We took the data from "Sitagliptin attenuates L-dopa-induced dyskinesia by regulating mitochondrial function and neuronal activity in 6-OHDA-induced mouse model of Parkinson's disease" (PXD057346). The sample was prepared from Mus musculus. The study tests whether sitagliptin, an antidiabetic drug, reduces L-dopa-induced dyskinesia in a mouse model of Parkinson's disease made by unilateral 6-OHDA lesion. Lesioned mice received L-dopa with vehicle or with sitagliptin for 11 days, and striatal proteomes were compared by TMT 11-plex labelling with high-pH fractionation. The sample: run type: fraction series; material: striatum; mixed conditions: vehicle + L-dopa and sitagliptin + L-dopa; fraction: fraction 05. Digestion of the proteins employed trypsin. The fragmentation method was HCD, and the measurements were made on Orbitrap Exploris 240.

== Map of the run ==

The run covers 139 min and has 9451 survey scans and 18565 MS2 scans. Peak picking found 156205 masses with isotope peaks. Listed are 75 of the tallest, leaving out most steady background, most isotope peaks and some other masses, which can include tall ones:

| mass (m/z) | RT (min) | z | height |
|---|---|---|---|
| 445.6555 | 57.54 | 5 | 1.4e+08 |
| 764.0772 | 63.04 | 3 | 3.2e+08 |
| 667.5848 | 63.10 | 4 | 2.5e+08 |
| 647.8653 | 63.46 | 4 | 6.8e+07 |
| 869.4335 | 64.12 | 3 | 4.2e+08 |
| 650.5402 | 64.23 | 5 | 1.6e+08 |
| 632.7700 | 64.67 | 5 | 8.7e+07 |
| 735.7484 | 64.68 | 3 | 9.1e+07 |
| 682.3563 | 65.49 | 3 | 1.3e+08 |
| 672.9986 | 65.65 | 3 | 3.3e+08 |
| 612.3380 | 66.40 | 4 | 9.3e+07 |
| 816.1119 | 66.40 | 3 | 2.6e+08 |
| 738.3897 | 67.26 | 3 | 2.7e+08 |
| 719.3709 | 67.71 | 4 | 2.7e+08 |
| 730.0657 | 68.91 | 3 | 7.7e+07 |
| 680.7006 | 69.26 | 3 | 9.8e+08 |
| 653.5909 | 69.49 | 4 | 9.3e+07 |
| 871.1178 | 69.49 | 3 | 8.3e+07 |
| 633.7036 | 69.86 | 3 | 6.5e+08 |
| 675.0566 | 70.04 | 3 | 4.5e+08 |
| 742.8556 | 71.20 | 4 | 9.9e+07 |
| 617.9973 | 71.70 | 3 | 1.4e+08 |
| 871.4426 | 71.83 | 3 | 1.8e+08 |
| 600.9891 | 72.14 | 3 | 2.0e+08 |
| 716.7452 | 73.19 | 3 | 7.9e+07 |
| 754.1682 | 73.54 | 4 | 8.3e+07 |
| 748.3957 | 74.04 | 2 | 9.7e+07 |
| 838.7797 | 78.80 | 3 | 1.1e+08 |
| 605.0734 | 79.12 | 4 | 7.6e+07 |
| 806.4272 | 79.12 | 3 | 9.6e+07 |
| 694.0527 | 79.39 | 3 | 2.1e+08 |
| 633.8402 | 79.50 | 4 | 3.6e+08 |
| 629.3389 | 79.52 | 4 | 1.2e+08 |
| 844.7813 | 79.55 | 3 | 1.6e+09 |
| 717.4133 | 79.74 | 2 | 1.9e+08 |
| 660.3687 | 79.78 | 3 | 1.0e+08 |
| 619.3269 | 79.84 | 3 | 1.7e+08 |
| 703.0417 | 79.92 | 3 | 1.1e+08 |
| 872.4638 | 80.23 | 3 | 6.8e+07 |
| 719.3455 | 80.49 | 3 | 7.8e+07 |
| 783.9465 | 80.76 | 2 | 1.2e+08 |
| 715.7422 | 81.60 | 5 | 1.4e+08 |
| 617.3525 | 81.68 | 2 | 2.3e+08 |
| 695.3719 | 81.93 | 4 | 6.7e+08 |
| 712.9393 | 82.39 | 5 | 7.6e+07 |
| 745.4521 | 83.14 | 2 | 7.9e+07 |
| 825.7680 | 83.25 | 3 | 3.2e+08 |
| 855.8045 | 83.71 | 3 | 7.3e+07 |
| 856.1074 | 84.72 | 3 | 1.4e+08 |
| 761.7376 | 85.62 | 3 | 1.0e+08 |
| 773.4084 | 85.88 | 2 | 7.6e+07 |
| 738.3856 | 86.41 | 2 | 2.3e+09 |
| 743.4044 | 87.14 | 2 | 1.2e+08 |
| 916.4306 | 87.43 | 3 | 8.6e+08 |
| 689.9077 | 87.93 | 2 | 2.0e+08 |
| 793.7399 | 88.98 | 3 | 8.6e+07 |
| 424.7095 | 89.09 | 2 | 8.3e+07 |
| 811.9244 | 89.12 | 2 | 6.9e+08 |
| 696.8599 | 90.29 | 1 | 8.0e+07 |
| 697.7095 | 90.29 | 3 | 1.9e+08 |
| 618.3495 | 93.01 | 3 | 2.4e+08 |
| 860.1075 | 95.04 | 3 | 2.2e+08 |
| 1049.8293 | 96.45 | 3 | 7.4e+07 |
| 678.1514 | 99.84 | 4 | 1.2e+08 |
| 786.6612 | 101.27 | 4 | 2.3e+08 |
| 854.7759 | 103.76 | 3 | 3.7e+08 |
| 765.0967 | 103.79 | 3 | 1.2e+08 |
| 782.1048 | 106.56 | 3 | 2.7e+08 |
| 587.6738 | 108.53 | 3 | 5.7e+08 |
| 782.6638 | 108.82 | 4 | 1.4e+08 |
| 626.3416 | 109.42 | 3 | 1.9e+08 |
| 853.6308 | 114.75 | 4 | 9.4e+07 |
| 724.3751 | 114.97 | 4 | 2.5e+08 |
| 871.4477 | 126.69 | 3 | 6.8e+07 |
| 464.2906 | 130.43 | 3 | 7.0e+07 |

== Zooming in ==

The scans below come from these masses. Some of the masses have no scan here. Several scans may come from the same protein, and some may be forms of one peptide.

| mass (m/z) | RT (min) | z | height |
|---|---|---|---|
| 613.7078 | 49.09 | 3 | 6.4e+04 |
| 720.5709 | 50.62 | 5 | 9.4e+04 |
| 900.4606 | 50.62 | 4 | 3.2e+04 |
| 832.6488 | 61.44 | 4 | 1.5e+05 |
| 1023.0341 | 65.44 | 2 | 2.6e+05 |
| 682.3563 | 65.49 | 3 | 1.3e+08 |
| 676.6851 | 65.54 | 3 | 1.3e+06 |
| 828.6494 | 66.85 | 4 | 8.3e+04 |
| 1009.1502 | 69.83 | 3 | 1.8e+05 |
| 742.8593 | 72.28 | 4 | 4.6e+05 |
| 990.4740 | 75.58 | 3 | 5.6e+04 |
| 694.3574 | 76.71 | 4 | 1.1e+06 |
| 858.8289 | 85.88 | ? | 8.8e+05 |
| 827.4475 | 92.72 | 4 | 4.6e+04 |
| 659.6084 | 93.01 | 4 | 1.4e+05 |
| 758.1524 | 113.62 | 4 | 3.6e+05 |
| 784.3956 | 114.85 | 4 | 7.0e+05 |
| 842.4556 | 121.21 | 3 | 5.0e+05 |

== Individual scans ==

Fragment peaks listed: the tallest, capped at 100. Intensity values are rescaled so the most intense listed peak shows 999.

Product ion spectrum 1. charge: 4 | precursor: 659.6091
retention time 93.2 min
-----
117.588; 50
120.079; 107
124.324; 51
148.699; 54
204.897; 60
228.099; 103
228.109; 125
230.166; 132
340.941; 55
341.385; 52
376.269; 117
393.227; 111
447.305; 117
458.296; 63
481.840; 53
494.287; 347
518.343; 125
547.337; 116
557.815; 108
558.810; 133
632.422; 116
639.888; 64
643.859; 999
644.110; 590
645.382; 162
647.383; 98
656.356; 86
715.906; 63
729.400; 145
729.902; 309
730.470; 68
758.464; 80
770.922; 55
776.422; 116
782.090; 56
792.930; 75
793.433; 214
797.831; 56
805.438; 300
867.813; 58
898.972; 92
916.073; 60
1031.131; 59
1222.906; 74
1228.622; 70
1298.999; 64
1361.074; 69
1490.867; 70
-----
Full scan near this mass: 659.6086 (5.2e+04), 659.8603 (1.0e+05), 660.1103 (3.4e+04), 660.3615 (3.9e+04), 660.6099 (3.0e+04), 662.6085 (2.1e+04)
Proposed peptide: (+229.16)-YLRIPDEIIDM(+15.99)VREEAAK(+229.16)
Est. probability: 0.99
Lower-ranked matches: nothing close
Source protein: U6 snRNA-associated Sm-like protein LSm4 (Lsm4, Q9QXA5)
Peak labels: y_1 376.269, y_2 447.305, y_3 518.343, y_4 647.383, y_5 776.422, b_1 393.227, b_6^2+ 494.287, b_7^2+ 558.810, b_10^2+ 729.400, b_3-17 645.382, b_4-17 758.464, cleaved tag 230.166

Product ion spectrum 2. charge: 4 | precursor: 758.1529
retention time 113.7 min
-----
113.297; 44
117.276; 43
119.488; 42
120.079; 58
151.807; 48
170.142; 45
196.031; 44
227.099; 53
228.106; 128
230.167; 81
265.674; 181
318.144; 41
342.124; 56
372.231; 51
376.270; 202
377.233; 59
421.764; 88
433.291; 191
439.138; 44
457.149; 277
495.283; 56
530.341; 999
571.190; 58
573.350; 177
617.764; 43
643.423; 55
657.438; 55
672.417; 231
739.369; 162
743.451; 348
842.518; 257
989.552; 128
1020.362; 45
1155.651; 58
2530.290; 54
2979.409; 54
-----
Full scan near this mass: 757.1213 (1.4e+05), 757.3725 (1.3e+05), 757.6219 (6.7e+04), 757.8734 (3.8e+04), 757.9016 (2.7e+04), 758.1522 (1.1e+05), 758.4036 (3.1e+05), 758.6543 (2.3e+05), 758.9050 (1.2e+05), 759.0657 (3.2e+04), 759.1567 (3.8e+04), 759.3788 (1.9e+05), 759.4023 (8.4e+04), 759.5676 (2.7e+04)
Proposed peptide: (+229.16)-FPVVAVM(+15.99)STGNELLNPEDDLLPGK(+229.16)
Est. probability: 0.90
Lower-ranked matches: nothing close
Source protein: Gephyrin (Gphn, Q8BUV3)
Peak labels: y_1 376.270, y_2 433.291, y_3 530.341, y_3^2+ 265.674, y_4 643.423, b_1 377.233, b_3 573.350, b_4 672.417, b_5 743.451, b_6 842.518, b_7 989.552, int. PE 227.099, int. AVM(+15.99) 318.144, int. PED 342.124, int. PEDD 457.149, Imm-F 120.079, cleaved tag 230.167

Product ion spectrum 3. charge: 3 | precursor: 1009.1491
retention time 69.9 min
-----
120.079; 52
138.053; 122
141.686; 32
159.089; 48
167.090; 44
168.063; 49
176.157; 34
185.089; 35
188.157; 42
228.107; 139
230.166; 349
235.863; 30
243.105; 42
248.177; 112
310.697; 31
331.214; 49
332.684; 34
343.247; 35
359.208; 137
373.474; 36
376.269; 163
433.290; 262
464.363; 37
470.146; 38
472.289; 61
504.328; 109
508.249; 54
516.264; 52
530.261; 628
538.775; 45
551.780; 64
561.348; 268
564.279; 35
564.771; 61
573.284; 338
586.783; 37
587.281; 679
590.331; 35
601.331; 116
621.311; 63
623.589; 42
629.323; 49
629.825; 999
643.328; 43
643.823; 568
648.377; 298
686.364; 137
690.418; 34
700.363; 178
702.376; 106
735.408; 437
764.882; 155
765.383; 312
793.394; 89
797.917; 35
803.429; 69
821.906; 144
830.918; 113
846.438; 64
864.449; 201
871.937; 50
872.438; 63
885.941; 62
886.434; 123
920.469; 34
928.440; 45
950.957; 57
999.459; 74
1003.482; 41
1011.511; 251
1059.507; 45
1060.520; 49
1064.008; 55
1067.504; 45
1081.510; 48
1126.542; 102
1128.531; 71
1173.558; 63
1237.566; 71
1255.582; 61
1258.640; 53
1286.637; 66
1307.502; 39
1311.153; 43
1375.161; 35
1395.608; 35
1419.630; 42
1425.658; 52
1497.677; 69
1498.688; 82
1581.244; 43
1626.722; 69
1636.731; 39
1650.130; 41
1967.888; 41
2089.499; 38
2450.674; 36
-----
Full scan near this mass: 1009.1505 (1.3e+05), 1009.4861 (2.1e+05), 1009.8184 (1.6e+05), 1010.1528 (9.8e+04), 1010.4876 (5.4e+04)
Proposed peptide: (+229.16)-EIETYH(+57.02)NLLEGGQEDFESSGAGK(+229.16)
Est. probability: 0.75
Lower-ranked matches: nothing close
Source protein: Keratin, type I cytoskeletal 9 (KRT9, P35527, Homo sapiens) (or a close relative), a common contaminant, if the peptide is right
Peak labels: y_1 376.269, y_2 433.290, y_3 504.328, y_4 561.348, y_5 648.377, y_6 735.408, y_7 864.449, y_8 1011.511, y_9 1126.542, y_10 1255.582, y_13 1497.677, y_14 1626.722, b_1 359.208, b_2 472.289, b_3 601.331, b_4 702.376, b_6 1059.507, b_6^2+ 530.261, b_7 1173.558, b_7^2+ 587.281, b_8 1286.637, b_8^2+ 643.823, b_9^2+ 700.363, b_10^2+ 764.882, b_11^2+ 793.394, b_12^2+ 821.906, b_13^2+ 885.941, y_7-18 846.438, y_10-18 1237.566, b_15-17^2+ 999.459, a_1 331.214, a_8 1258.640, parent-17^3+ 1003.482, int. GGQ 243.105, Imm-F 120.079, cleaved tag 230.166, b_6 iso1 1060.520, y_13 iso1 1498.688

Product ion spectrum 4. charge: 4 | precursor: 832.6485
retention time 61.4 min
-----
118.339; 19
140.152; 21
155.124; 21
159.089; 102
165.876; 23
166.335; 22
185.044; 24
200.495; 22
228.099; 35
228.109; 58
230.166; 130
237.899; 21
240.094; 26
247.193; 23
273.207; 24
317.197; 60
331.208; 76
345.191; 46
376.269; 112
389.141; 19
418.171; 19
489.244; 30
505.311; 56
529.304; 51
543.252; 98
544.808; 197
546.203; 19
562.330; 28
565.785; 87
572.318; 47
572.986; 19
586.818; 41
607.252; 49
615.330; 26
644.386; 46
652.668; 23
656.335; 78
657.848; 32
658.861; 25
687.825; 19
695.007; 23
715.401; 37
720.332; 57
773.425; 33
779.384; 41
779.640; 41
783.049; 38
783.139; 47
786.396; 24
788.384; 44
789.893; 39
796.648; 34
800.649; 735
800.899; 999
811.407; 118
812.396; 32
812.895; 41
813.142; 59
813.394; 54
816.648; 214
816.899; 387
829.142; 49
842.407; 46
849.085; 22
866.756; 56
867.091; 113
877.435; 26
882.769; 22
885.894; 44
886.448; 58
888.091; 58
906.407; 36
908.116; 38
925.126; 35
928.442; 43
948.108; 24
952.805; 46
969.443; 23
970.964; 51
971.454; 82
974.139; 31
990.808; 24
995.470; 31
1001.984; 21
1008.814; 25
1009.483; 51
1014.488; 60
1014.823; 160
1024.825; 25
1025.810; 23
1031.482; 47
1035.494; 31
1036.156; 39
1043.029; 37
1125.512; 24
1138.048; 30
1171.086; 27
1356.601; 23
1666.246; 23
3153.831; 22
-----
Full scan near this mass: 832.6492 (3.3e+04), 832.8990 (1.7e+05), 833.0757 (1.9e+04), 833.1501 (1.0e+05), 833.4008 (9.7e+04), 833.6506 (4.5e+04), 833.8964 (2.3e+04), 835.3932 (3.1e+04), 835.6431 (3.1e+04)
Proposed peptide: (+229.16)-DM(+15.99)DLWEQQEEERITTM(+15.99)QLEREK(+229.16)
Est. probability: 0.90
Lower-ranked matches: nothing close
Source protein: Eukaryotic translation initiation factor 3 subunit A (Eif3a, P23116)
Peak labels: y_1 376.269, y_2 505.311, y_3^2+ 331.208, b_1 345.191, b_3 607.252, b_4 720.332, b_5 906.407, y_3-17 644.386, y_4-17 773.425, b_3-64 543.252, b_4-64 656.335, b_5-64 842.407, b_6-64 971.454, b_9-64 1356.601, a_1 317.197, parent-64^4+ 816.648, Imm-W 159.089, cleaved tag 230.166, parent-64^4+ iso1 816.899

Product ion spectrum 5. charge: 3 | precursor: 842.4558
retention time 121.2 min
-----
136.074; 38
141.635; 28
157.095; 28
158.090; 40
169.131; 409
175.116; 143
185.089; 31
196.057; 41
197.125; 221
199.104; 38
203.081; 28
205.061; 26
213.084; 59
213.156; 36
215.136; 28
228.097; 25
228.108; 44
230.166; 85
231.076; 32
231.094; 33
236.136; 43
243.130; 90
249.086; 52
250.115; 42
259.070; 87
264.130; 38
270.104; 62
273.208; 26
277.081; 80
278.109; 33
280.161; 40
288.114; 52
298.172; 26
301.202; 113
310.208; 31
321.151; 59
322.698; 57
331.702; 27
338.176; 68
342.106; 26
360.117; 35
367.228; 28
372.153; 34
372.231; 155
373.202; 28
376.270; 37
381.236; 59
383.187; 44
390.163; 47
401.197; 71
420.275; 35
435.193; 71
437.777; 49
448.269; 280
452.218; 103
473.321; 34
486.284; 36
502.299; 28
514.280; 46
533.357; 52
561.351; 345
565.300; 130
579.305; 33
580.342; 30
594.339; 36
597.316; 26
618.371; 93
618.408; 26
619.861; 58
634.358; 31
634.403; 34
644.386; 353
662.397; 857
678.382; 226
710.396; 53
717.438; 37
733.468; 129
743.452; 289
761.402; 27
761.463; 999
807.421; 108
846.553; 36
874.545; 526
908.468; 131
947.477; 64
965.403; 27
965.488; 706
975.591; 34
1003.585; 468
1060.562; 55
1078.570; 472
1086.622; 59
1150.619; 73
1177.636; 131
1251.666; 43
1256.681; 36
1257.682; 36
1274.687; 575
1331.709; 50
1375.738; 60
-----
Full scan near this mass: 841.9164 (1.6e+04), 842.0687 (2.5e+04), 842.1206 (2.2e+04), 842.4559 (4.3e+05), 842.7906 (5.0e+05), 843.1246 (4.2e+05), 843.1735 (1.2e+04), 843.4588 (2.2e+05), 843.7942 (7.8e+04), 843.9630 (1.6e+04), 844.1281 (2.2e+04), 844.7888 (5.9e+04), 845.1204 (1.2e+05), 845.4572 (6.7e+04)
Proposed peptide: (+229.16)-AFITVLEM(+15.99)TPVLGTEIINYR
Est. probability: 0.99
Lower-ranked matches: nothing close
Source protein: Gephyrin (Gphn, Q8BUV3)
Peak labels: y_1 175.116, y_2 338.176, y_3 452.218, y_4 565.300, y_5 678.382, y_6 807.421, y_7 908.468, y_8 965.488, y_9 1078.570, y_10 1177.636, y_11 1274.687, y_12 1375.738, b_1 301.202, b_2 448.269, b_3 561.351, b_4 662.397, b_5 761.463, b_6 874.545, b_7 1003.585, b_8 1150.619, b_9 1251.666, y_1-17 158.090, y_2-17 321.151, y_3-17 435.193, y_8-18 947.477, y_9-18 1060.562, y_11-18 1256.681, b_4-18 644.386, b_5-18 743.452, b_8-64 1086.622, a_1 273.208, a_2 420.275, a_3 533.357, a_4 634.403, a_5 733.468, a_6 846.553, a_7 975.591, int. PV-28 169.131, int. PV 197.125, int. TP 199.104, int. TE-18 213.084, int. VL 213.156, int. IT 215.136, int. M(+15.99)T-18 231.076, int. TE 231.094, int. LE 243.130, int. M(+15.99)T 249.086, int. NY-28 250.115, int. EM(+15.99)-18 259.070, int. GTE-18 270.104, int. EM(+15.99) 277.081, int. NY 278.109, int. TPV-18 280.161, int. GTE 288.114, int. TPV 298.172, int. PVL 310.208, int. PVLG 367.228, int. LEM(+15.99)-18 372.153, int. LEM(+15.99) 390.163, int. LGTE 401.197, int. PVLGTE 597.316, Imm-Y 136.074, cleaved tag 230.166, y_11-18 iso1 1257.682

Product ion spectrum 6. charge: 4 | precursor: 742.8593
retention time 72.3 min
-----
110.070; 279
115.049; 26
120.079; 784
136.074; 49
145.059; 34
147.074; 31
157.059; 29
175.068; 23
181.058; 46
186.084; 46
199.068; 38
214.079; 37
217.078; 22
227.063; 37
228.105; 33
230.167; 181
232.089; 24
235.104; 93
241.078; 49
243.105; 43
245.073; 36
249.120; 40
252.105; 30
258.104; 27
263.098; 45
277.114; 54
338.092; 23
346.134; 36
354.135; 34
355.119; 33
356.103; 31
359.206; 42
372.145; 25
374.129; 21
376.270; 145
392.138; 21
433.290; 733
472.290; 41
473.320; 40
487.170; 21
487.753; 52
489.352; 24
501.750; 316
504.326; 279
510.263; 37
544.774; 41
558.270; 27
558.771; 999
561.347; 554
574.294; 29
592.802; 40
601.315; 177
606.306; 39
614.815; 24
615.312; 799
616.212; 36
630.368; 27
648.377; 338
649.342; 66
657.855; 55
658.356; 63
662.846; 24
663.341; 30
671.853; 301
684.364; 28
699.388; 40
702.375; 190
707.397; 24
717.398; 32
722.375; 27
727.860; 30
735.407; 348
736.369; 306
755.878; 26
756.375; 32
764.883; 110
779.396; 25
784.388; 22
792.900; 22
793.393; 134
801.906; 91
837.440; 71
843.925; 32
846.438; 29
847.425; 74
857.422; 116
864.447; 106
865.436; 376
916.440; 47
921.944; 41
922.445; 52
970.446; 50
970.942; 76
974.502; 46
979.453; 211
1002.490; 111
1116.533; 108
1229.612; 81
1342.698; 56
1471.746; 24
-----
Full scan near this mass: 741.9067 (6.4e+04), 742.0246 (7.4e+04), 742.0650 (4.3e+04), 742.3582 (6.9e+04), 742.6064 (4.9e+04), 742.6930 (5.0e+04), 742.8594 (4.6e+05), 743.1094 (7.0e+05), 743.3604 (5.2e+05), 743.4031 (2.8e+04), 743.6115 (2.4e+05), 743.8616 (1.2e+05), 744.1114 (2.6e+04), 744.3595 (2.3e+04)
Proposed peptide: (+229.16)-EIETYHNLLEGGQEDFESSGAGK(+229.16)
Est. probability: 0.99
Lower-ranked matches: nothing close
Source protein: Keratin, type I cytoskeletal 9 (KRT9, P35527, Homo sapiens) (or a close relative), a common contaminant
Peak labels: y_1 376.270, y_2 433.290, y_3 504.326, y_4 561.347, y_5 648.377, y_6 735.407, y_7 864.447, b_1 359.206, b_2 472.290, b_4 702.375, b_5 865.436, b_6 1002.490, b_6^2+ 501.750, b_7 1116.533, b_7^2+ 558.771, b_8 1229.612, b_8^2+ 615.312, b_9 1342.698, b_9^2+ 671.853, b_10 1471.746, b_10^2+ 736.369, b_11^2+ 764.883, b_12^2+ 793.393, b_13^2+ 857.422, b_14^2+ 921.944, b_15^2+ 979.453, y_5-18 630.368, y_6-18 717.398, y_7-18 846.438, b_4-18 684.364, b_5-18 847.425, b_8-18^2+ 606.306, b_9-18^2+ 662.846, b_9-17^2+ 663.341, b_10-17^2+ 727.860, b_11-18^2+ 755.878, b_11-17^2+ 756.375, b_12-18^2+ 784.388, b_15-18^2+ 970.446, b_15-17^2+ 970.942, a_5 837.440, a_6 974.502, int. GG 115.049, int. SG 145.059, int. SS-28 147.074, int. SS-18 157.059, int. SS 175.068, int. GQ 186.084, int. ES-18 199.068, int. SSG-18 214.079, int. ES 217.078, int. ED-18 227.063, int. SSG 232.089, int. DF-28 235.104, int. GGQ 243.105, int. ED 245.073, int. FE-28 249.120, int. HN 252.105, int. QE 258.104, int. DF 263.098, int. FE 277.114, int. EGGQ 372.145, int. EDF-18 374.129, int. EDF 392.138, Imm-H 110.070, Imm-F 120.079, Imm-Y 136.074, cleaved tag 230.167, b_14^2+ iso1 922.445

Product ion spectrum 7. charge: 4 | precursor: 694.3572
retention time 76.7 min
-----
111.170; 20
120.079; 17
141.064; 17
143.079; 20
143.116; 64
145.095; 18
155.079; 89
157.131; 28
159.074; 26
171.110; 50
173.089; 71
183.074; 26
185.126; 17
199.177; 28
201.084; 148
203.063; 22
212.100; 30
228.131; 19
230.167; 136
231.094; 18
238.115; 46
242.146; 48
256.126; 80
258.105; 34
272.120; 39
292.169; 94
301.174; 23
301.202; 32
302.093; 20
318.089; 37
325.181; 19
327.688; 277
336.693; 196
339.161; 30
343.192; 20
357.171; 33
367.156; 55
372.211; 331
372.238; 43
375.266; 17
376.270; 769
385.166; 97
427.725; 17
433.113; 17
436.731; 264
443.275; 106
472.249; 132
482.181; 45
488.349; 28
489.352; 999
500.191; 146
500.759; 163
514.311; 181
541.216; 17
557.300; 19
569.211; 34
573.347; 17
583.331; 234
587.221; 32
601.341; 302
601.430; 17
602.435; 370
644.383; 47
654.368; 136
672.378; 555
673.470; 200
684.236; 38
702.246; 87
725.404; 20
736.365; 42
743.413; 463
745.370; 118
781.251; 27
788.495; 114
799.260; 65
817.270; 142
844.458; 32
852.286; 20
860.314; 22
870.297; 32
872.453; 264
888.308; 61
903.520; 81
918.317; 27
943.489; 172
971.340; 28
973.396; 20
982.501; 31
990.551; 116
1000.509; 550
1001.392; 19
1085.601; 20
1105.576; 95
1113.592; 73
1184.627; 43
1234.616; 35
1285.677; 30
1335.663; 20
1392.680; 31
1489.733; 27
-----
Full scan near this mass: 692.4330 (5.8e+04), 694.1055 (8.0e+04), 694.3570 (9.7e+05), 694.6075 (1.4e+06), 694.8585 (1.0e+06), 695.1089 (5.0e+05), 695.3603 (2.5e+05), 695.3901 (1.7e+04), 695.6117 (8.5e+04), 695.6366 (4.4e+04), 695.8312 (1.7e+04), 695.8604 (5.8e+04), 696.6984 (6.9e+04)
Proposed peptide: (+229.16)-AAAASAAEAGIATPGTEDSDDALLK(+229.16)
Est. probability: 0.99
Lower-ranked matches: nothing close
Source protein: 26S proteasome non-ATPase regulatory subunit 4 (Psmd4, O35226)
Peak labels: y_1 376.270, y_2 489.352, y_3 602.435, y_4 673.470, y_5 788.495, y_6 903.520, y_7 990.551, y_8 1105.576, y_9 1234.616, y_10 1335.663, y_11 1392.680, y_12 1489.733, y_12^2+ 745.370, b_1 301.202, b_2 372.238, b_3 443.275, b_4 514.311, b_5 601.341, b_6 672.378, b_7 743.413, b_8 872.453, b_9 943.489, b_10 1000.509, b_11 1113.592, b_12 1184.627, b_13 1285.677, y_12-18^2+ 736.365, b_5-18 583.331, b_6-18 654.368, b_7-18 725.404, b_10-18 982.501, a_5 573.347, a_6 644.383, a_8 844.458, a_11 1085.601, int. AS-18 141.064, int. AA 143.079, int. GI-28 143.116, int. AT-28 145.095, int. PG 155.079, int. IA-28 157.131, int. AS 159.074, int. GI 171.110, int. AT 173.089, int. AE-18 183.074, int. IA 185.126, int. AE 201.084, int. DS 203.063, int. TE 231.094, int. TPG-18 238.115, int. AGI 242.146, int. TPG 256.126, int. EAG 258.105, int. AAE 272.120, int. DDA 302.093, int. DSD 318.089, int. GIAT 343.192, int. TPGT 357.171, int. PGTE 385.166, int. DSDD 433.113, int. PGTED 500.191, int. PGTEDS 587.221, cleaved tag 230.167

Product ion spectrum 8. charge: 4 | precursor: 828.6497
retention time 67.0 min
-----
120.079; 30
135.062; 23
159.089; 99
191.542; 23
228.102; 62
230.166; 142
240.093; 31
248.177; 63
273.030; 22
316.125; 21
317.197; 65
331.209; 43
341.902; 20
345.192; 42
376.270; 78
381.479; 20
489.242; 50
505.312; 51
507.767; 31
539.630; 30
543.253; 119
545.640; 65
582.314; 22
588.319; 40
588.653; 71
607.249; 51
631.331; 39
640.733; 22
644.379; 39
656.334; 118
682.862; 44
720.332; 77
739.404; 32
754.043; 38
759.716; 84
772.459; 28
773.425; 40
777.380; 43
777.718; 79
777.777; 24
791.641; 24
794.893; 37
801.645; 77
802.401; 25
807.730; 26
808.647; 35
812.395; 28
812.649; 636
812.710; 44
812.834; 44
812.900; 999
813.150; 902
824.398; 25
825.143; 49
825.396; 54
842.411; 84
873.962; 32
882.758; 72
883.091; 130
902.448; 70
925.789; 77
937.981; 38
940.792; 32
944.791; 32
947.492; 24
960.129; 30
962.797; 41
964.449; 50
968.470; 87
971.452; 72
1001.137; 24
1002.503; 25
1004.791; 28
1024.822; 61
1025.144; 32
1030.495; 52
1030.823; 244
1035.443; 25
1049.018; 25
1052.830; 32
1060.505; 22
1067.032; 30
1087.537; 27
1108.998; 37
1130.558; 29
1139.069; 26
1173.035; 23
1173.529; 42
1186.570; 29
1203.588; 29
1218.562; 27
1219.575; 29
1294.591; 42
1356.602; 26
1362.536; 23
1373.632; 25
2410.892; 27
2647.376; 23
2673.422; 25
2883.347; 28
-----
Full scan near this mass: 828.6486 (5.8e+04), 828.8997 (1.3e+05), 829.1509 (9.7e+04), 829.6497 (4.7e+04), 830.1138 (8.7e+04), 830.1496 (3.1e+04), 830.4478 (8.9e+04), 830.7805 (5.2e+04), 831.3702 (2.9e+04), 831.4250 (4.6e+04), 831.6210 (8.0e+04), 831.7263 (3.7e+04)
Compared with scan 4, the neutral mass is about 16.00 Da lighter. Recurring here: that scan's b_1, b_3, b_4, y_1, y_2 and y_3^2+.
Proposed peptide: (+229.16)-DM(+15.99)DLWEQQEEERITTMQLEREK(+229.16)
Est. probability: 0.99
Lower-ranked matches: nothing close
Source protein: Eukaryotic translation initiation factor 3 subunit A (Eif3a, P23116)
Peak labels: y_1 376.270, y_2 505.312, y_3^2+ 331.209, y_9^2+ 682.862, y_10^2+ 739.404, y_12^3+ 588.319, y_13^3+ 631.331, y_16^2+ 1139.069, y_16^3+ 759.716, y_17^2+ 1203.588, y_19^3+ 902.448, y_20^3+ 940.792, b_1 345.192, b_3 607.249, b_4 720.332, b_6 1035.443, y_3-17 644.379, y_4-17 773.425, y_13-17^2+ 937.981, y_14-17^2+ 1002.503, y_16-17^2+ 1130.558, b_3-64 543.253, b_4-64 656.334, b_5-64 842.411, b_6-64 971.452, b_9-64 1356.602, a_1 317.197, parent-64^4+ 812.649, parent-17^4+ 824.398, Imm-W 159.089, cleaved tag 230.166, y_12^3+ iso1 588.653, parent-64^4+ iso1 812.900, parent-64^4+ iso2 813.150

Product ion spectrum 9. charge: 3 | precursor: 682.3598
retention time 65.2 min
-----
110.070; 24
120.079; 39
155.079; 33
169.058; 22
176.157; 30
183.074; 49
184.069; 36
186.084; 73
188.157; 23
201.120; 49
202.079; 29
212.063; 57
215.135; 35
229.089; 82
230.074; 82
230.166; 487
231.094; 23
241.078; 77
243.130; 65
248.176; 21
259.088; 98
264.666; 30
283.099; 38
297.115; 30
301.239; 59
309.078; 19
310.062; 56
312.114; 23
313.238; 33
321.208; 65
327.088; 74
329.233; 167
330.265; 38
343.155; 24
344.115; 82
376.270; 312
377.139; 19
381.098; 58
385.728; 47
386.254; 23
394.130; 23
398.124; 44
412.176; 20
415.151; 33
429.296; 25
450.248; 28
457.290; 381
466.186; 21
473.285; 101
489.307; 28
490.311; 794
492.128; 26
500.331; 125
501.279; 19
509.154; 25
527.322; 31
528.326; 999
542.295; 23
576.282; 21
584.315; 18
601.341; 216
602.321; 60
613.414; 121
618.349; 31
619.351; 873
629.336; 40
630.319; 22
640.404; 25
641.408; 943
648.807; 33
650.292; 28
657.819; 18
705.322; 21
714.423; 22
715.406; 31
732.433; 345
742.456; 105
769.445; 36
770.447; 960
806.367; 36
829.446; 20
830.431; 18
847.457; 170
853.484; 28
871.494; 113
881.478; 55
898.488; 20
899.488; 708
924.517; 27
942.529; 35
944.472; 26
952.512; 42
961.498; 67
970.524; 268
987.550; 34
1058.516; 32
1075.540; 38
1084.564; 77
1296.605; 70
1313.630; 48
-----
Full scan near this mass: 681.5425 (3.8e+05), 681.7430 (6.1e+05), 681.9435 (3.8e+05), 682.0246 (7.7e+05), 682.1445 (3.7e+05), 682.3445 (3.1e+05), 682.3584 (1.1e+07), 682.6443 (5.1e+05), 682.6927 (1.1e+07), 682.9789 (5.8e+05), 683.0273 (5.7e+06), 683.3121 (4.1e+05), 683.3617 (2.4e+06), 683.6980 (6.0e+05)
Proposed peptide: (+229.16)-VQALEEANNDLENK(+229.16)
Est. probability: 0.99
Lower-ranked matches: nothing close
Source protein: Keratin, type I cytoskeletal 9 (KRT9, P35527, Homo sapiens) (or a close relative), a common contaminant
Peak labels: y_1 376.270, y_2 490.311, y_3 619.351, y_4 732.433, y_5 847.457, y_6 961.498, y_7 1075.540, b_1 329.233, b_2 457.290, b_3 528.326, b_4 641.408, b_5 770.447, b_6 899.488, b_7 970.524, b_8 1084.564, b_10 1313.630, y_2-17 473.285, y_3-18 601.341, y_3-17 602.321, y_4-18 714.423, y_4-17 715.406, y_5-18 829.446, y_5-17 830.431, y_6-17 944.472, y_7-17 1058.516, b_6-18 881.478, b_7-18 952.512, b_10-17 1296.605, a_1 301.239, a_2 429.296, a_3 500.331, a_4 613.414, a_5 742.456, a_6 871.494, a_7 942.529, int. AN 186.084, int. ND-28 202.079, int. LE-28 215.135, int. NN 229.089, int. ND 230.074, int. EE-28 231.094, int. EE-18 241.078, int. LE 243.130, int. EE 259.088, int. NDL 343.155, int. NND 344.115, int. ANND 415.151, cleaved tag 230.166

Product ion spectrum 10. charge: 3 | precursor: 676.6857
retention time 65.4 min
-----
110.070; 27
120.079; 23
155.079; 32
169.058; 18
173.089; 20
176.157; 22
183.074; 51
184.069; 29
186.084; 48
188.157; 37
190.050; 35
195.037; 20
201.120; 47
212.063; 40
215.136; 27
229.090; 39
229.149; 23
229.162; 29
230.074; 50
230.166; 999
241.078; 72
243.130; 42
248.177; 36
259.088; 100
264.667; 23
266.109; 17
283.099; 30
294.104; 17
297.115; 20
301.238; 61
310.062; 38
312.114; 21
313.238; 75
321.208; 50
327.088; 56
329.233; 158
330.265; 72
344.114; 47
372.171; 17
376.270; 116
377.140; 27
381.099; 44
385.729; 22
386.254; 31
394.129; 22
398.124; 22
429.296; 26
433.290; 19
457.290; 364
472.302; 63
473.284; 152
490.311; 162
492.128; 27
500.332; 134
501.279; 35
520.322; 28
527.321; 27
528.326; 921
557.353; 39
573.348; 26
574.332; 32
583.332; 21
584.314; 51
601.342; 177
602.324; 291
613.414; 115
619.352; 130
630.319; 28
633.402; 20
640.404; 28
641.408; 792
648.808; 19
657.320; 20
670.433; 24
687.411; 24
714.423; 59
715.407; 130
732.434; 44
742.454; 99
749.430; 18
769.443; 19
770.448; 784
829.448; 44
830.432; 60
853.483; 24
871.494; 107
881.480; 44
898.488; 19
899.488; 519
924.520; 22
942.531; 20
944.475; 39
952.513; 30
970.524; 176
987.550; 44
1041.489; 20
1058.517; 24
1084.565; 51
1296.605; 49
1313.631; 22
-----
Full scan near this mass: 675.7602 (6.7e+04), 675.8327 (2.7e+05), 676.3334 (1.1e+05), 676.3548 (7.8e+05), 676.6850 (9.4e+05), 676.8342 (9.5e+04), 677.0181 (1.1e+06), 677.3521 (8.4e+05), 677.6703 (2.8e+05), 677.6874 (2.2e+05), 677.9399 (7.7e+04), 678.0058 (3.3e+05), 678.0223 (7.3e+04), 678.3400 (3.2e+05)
Compared with scan 9, the neutral mass is about 17.02 Da lighter. Recurring here: that scan's b_5, b_6, b_7, b_8, y_1, y_2, y_3 and y_4. Shifted by that mass: scan 9's b_10 to 1296.605, y_6 to 944.475, y_7 to 1058.517.
Proposed peptide: (+229.16)-VQALEEANN(-17.03)DLENK(+229.16)
Est. probability: 0.65
Lower-ranked matches: nothing close
Source protein: Keratin, type I cytoskeletal 9 (KRT9, P35527, Homo sapiens) (or a close relative), a common contaminant, if the peptide is right
Peak labels: y_1 376.270, y_2 490.311, y_3 619.352, y_4 732.434, y_6 944.475, y_7 1058.517, b_1 329.233, b_2 457.290, b_3 528.326, b_4 641.408, b_5 770.448, b_6 899.488, b_7 970.524, b_8 1084.565, b_10 1296.605, y_2-18 472.302, y_2-17 473.284, y_3-18 601.342, y_3-17 602.324, y_4-18 714.423, y_4-17 715.407, y_5-18 829.448, y_5-17 830.432, y_7-17 1041.489, b_6-18 881.480, b_7-18 952.513, a_1 301.238, a_2 429.296, a_3 500.332, a_4 613.414, a_5 742.454, a_6 871.494, a_7 942.531, int. NN(-17.03)-28 184.069, int. AN 186.084, int. NN(-17.03) 212.063, int. LE-28 215.136, int. EE-18 241.078, int. LE 243.130, int. EE 259.088, int. ANN(-17.03) 283.099, int. NN(-17.03)D 327.088, int. LEE 372.171, int. ANN(-17.03)D 398.124, cleaved tag 230.166

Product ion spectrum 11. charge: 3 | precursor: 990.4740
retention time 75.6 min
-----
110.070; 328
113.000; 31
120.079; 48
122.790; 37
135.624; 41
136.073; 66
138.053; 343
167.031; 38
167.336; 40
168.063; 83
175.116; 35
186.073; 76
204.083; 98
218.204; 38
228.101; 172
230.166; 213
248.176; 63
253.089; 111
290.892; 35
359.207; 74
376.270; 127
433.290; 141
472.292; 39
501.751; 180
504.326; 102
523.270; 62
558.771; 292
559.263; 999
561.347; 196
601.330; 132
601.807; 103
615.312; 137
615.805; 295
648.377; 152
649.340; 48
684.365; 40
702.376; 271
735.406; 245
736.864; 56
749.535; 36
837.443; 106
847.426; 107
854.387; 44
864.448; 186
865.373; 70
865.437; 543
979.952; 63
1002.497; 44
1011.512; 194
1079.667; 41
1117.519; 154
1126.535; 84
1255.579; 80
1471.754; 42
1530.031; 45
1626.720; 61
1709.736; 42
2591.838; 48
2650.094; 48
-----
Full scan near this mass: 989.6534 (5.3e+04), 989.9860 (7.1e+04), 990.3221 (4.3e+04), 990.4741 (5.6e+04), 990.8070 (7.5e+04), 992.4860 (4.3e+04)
Compared with scan 6, the neutral mass is about 0.99 Da heavier. Shared peaks include scan 6's b_6^2+, y_1, y_2, y_3, y_4, y_5, y_6 and y_7. Moved by the same mass, divided by the ion's charge: scan 6's b_7 to 1117.519, b_7^2+ to 559.263, b_8^2+ to 615.805, b_10^2+ to 736.864, b_15^2+ to 979.952.
Proposed peptide: (+229.16)-EIETYHN(+0.98)LLEGGQEDFESSGAGK(+229.16)
Est. probability: 0.99
Lower-ranked matches: nothing close
Source protein: Keratin, type I cytoskeletal 9 (KRT9, P35527, Homo sapiens) (or a close relative), a common contaminant
Peak labels: y_1 376.270, y_2 433.290, y_3 504.326, y_4 561.347, y_5 648.377, y_6 735.406, y_7 864.448, y_8 1011.512, y_9 1126.535, y_10 1255.579, y_14 1626.720, b_1 359.207, b_2 472.292, b_3 601.330, b_4 702.376, b_5 865.437, b_6 1002.497, b_6^2+ 501.751, b_7 1117.519, b_7^2+ 559.263, b_8^2+ 615.805, b_10^2+ 736.864, b_15^2+ 979.952, b_4-18 684.365, b_5-18 847.426, a_5 837.443, int. HN(+0.98) 253.089, Imm-H 110.070, Imm-F 120.079, Imm-Y 136.073, cleaved tag 230.166

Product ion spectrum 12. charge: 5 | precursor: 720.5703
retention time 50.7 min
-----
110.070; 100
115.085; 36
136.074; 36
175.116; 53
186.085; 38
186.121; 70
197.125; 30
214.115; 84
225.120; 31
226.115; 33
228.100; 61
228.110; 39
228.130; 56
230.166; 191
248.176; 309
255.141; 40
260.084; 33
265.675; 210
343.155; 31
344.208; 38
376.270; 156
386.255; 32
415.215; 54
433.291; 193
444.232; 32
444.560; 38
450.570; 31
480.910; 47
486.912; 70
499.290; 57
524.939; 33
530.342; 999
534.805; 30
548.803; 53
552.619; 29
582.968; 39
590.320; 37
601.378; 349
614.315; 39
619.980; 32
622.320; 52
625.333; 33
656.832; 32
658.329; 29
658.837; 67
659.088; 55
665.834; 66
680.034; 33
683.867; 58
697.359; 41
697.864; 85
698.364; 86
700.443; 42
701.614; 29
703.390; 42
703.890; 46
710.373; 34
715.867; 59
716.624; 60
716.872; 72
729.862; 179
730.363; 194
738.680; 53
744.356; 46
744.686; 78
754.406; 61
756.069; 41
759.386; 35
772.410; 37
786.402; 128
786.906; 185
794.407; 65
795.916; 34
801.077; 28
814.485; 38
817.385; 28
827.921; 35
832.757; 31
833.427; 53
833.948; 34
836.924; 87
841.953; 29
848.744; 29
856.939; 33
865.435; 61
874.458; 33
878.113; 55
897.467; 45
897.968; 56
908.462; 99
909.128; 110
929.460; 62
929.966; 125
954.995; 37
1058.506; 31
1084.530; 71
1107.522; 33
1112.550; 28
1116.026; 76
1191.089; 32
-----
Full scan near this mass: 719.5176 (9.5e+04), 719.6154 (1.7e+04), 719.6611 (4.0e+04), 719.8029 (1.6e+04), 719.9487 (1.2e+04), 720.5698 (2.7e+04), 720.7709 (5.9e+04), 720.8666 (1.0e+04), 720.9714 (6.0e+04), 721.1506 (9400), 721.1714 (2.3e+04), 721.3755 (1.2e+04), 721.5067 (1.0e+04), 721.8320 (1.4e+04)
Proposed peptide: (+229.16)-NHK(+229.16)EEM(+15.99)SQLTGQNSGDVNVEINVAPGK(+229.16)
Est. probability: 0.99
Lower-ranked matches: nothing close
Source protein: Keratin, type I cytoskeletal 9 (KRT9, P35527, Homo sapiens) (or a close relative), a common contaminant
Peak labels: y_1 376.270, y_2 433.291, y_3 530.342, y_3^2+ 265.675, y_4 601.378, y_5 700.443, y_6 814.485, b_1 344.208, b_5^2+ 548.803, b_6^2+ 622.320, b_6^3+ 415.215, b_7^2+ 665.834, b_8^2+ 729.862, b_8^3+ 486.912, b_9^2+ 786.402, b_10^2+ 836.924, b_11^2+ 865.435, b_12^2+ 929.460, b_12^3+ 619.980, b_15^2+ 1058.506, b_16^2+ 1116.026, b_16^3+ 744.356, y_17-18^2+ 954.995, b_7-18^2+ 656.832, b_10-18^2+ 827.921, b_16-17^2+ 1107.522, int. GQ 186.085, int. VN-28 186.121, int. VN 214.115, int. APG 226.115, int. IN 228.130, int. SGD 260.084, int. NVE 343.155, Imm-H 110.070, cleaved tag 230.166, b_8^2+ iso1 730.363, b_16^3+ iso1 744.686, b_9^2+ iso1 786.906, b_12^2+ iso1 929.966

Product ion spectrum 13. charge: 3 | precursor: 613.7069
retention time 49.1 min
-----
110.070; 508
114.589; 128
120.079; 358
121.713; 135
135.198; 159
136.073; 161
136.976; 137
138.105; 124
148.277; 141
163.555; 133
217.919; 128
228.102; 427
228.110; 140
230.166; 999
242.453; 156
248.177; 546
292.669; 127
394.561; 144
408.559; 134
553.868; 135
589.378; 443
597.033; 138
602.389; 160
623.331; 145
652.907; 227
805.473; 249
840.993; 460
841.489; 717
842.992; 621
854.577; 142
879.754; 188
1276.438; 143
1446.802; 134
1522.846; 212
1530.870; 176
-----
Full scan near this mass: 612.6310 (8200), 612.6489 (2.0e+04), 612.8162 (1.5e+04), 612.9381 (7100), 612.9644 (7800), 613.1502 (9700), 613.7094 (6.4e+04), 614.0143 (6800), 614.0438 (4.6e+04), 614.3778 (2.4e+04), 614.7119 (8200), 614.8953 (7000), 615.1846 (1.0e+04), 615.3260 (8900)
Proposed peptide: (+229.16)-GTFTSGLK(+229.16)GGVK(+229.16)
Est. probability: 0.90
Lower-ranked matches: nothing close
Source protein: Succinate--CoA ligase [ADP-forming] subunit beta, mitochondrial (Sucla2, Q9Z2I9)
Peak labels: y_4 589.378, y_8^2+ 602.389, y_9^2+ 652.907, Imm-F 120.079

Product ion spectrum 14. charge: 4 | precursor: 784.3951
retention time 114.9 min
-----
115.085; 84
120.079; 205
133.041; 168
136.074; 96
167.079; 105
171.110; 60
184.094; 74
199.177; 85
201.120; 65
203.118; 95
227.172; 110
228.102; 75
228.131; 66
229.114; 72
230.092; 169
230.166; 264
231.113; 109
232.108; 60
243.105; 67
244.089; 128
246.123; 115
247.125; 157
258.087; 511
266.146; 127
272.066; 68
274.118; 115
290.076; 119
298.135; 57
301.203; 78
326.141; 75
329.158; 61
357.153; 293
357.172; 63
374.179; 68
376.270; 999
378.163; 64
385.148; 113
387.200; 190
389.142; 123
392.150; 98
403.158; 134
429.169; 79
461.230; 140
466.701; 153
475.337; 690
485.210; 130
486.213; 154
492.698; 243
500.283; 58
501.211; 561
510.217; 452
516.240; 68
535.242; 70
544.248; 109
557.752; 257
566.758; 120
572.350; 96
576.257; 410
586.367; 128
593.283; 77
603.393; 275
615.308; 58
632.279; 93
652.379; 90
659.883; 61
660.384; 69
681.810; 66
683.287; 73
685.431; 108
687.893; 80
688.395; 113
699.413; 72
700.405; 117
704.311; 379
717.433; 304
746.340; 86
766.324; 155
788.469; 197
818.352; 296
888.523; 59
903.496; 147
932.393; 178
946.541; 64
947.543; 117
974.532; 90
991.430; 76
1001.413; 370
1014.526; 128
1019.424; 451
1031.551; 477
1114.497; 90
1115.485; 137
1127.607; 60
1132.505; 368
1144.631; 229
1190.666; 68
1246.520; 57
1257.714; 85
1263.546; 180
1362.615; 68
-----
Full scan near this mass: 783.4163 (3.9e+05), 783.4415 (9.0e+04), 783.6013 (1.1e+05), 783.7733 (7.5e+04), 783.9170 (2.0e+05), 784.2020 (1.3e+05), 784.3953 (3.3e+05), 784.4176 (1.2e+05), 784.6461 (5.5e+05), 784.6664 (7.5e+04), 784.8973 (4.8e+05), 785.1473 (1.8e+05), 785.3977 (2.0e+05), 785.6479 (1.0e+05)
Proposed peptide: (+229.16)-AC(+57.02)DQNNSIMVEC(+57.02)LLLLGADANQVK(+229.16)
Est. probability: 0.99
Lower-ranked matches: nothing close
Source protein: Leucine-rich repeat serine/threonine-protein kinase 2 (Lrrk2, Q5S006)
Peak labels: y_1 376.270, y_2 475.337, y_3 603.393, y_4 717.433, y_5 788.469, y_6 903.496, y_7 974.532, y_8 1031.551, y_9 1144.631, y_10 1257.714, b_1 301.203, b_2 461.230, b_3 576.257, b_4 704.311, b_5 818.352, b_6 932.393, b_7 1019.424, b_8 1132.505, b_9 1263.546, b_10 1362.615, y_3-17 586.367, y_4-17 700.405, y_8-17 1014.526, y_9-17 1127.607, b_7-18 1001.413, b_8-18 1114.497, b_8-17 1115.485, b_9-17 1246.520, a_7 991.430, int. LG 171.110, int. LL-28 199.177, int. SI 201.120, int. MV-28 203.118, int. LL 227.172, int. QV 228.131, int. VE 229.114, int. MV 231.113, int. QN 243.105, int. DQ 244.089, int. C(+57.02)L-28 246.123, int. EC(+57.02)-18 272.066, int. C(+57.02)L 274.118, int. EC(+57.02) 290.076, int. LGAD 357.172, int. EC(+57.02)L-18 385.148, int. C(+57.02)LL 387.200, int. VEC(+57.02) 389.142, int. EC(+57.02)L 403.158, int. DANQ 429.169, int. C(+57.02)LLL 500.283, int. EC(+57.02)LL 516.240, Imm-C(cam) 133.041, cleaved tag 230.166

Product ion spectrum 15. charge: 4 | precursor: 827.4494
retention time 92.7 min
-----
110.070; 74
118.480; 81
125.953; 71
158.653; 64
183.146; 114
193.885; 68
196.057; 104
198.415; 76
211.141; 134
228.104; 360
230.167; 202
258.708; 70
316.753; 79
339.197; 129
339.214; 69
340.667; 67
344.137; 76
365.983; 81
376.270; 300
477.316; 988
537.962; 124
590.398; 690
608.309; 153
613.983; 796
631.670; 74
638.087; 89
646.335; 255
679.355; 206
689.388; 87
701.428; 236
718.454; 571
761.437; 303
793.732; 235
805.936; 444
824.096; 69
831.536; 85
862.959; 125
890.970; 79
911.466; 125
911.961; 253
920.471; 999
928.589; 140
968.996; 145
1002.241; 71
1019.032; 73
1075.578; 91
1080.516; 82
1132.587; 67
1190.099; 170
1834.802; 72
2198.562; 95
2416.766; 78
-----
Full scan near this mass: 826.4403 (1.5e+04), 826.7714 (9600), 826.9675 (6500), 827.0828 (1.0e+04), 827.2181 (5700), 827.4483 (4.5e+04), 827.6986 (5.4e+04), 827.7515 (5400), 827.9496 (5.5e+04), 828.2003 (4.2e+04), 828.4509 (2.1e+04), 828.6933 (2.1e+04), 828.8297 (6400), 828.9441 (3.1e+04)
Proposed peptide: (+229.16)-RLFDK(+229.16)ETFDNDPVLDDPLQITK(+229.16)
Est. probability: 0.99
Lower-ranked matches: nothing close
Source protein: TBC1 domain family member 8B (Tbc1d8b, A3KGB4)
Peak labels: y_1 376.270, y_2 477.316, y_3 590.398, y_4 718.454, y_5 831.536, y_6 928.589, b_4 761.437, b_9^2+ 805.936, b_10^2+ 862.959, b_11^2+ 920.471, b_11^3+ 613.983, b_12^2+ 968.996, b_12^3+ 646.335, b_13^3+ 679.355, b_15^2+ 1132.587, b_16^2+ 1190.099, b_16^3+ 793.732, y_4-17 701.428, b_11-18^2+ 911.466, b_11-17^2+ 911.961, int. PL-28 183.146, int. PL 211.141, int. PLQ 339.197, int. LDD 344.137, cleaved tag 230.167

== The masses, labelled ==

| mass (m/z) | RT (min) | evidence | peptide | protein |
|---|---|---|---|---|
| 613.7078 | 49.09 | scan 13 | (+229.16)-GTFTSGLK(+229.16)GGVK(+229.16) | Sucla2 |
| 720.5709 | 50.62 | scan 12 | (+229.16)-NHK(+229.16)EEM(+15.99)SQLTGQNSGDVNVEINVAPGK(+229.16) | KRT9 of Homo sapiens (or a close relative), a contaminant |
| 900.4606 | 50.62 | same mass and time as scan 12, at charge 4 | (+229.16)-NHK(+229.16)EEM(+15.99)SQLTGQNSGDVNVEINVAPGK(+229.16) | KRT9 of Homo sapiens (or a close relative), a contaminant |
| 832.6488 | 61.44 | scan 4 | (+229.16)-DM(+15.99)DLWEQQEEERITTM(+15.99)QLEREK(+229.16) | Eif3a |
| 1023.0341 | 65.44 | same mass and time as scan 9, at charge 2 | (+229.16)-VQALEEANNDLENK(+229.16) | KRT9 of Homo sapiens (or a close relative), a contaminant |
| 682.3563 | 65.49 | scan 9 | (+229.16)-VQALEEANNDLENK(+229.16) | KRT9 of Homo sapiens (or a close relative), a contaminant |
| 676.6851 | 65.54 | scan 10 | (+229.16)-VQALEEANN(-17.03)DLENK(+229.16) (uncertain) | KRT9 of Homo sapiens (or a close relative), a contaminant, if the peptide is right |
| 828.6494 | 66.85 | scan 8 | (+229.16)-DM(+15.99)DLWEQQEEERITTMQLEREK(+229.16) | Eif3a |
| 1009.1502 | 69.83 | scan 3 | (+229.16)-EIETYH(+57.02)NLLEGGQEDFESSGAGK(+229.16) (uncertain) | KRT9 of Homo sapiens (or a close relative), a contaminant, if the peptide is right |
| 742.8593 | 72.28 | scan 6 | (+229.16)-EIETYHNLLEGGQEDFESSGAGK(+229.16) | KRT9 of Homo sapiens (or a close relative), a contaminant |
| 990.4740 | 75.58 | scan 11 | (+229.16)-EIETYHN(+0.98)LLEGGQEDFESSGAGK(+229.16) | KRT9 of Homo sapiens (or a close relative), a contaminant |
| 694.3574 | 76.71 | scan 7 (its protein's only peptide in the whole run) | (+229.16)-AAAASAAEAGIATPGTEDSDDALLK(+229.16) | Psmd4 (rests on one peptide) |
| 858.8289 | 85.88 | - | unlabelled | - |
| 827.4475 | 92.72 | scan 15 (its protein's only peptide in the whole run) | (+229.16)-RLFDK(+229.16)ETFDNDPVLDDPLQITK(+229.16) | Tbc1d8b (rests on one peptide) |
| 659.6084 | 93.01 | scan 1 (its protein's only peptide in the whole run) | (+229.16)-YLRIPDEIIDM(+15.99)VREEAAK(+229.16) | Lsm4 (rests on one peptide) |
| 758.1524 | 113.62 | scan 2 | (+229.16)-FPVVAVM(+15.99)STGNELLNPEDDLLPGK(+229.16) | Gphn |
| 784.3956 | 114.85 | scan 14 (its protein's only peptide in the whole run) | (+229.16)-AC(+57.02)DQNNSIMVEC(+57.02)LLLLGADANQVK(+229.16) | Lrrk2 (rests on one peptide) |
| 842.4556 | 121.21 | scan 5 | (+229.16)-AFITVLEM(+15.99)TPVLGTEIINYR | Gphn |

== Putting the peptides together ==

- Scans 2 and 5: 2 peptides of Gephyrin (Gphn, Q8BUV3). These scans cover residues 362-381 and 531-554 of its 769 residues.
- Scans 6, 9, 11 and 12: 3 peptides of Keratin, type I cytoskeletal 9 (KRT9, P35527, Homo sapiens), a common contaminant. These scans cover residues 171-184, 291-317 and 450-472 of its 623 residues. Scans 3 and 10 may belong here too.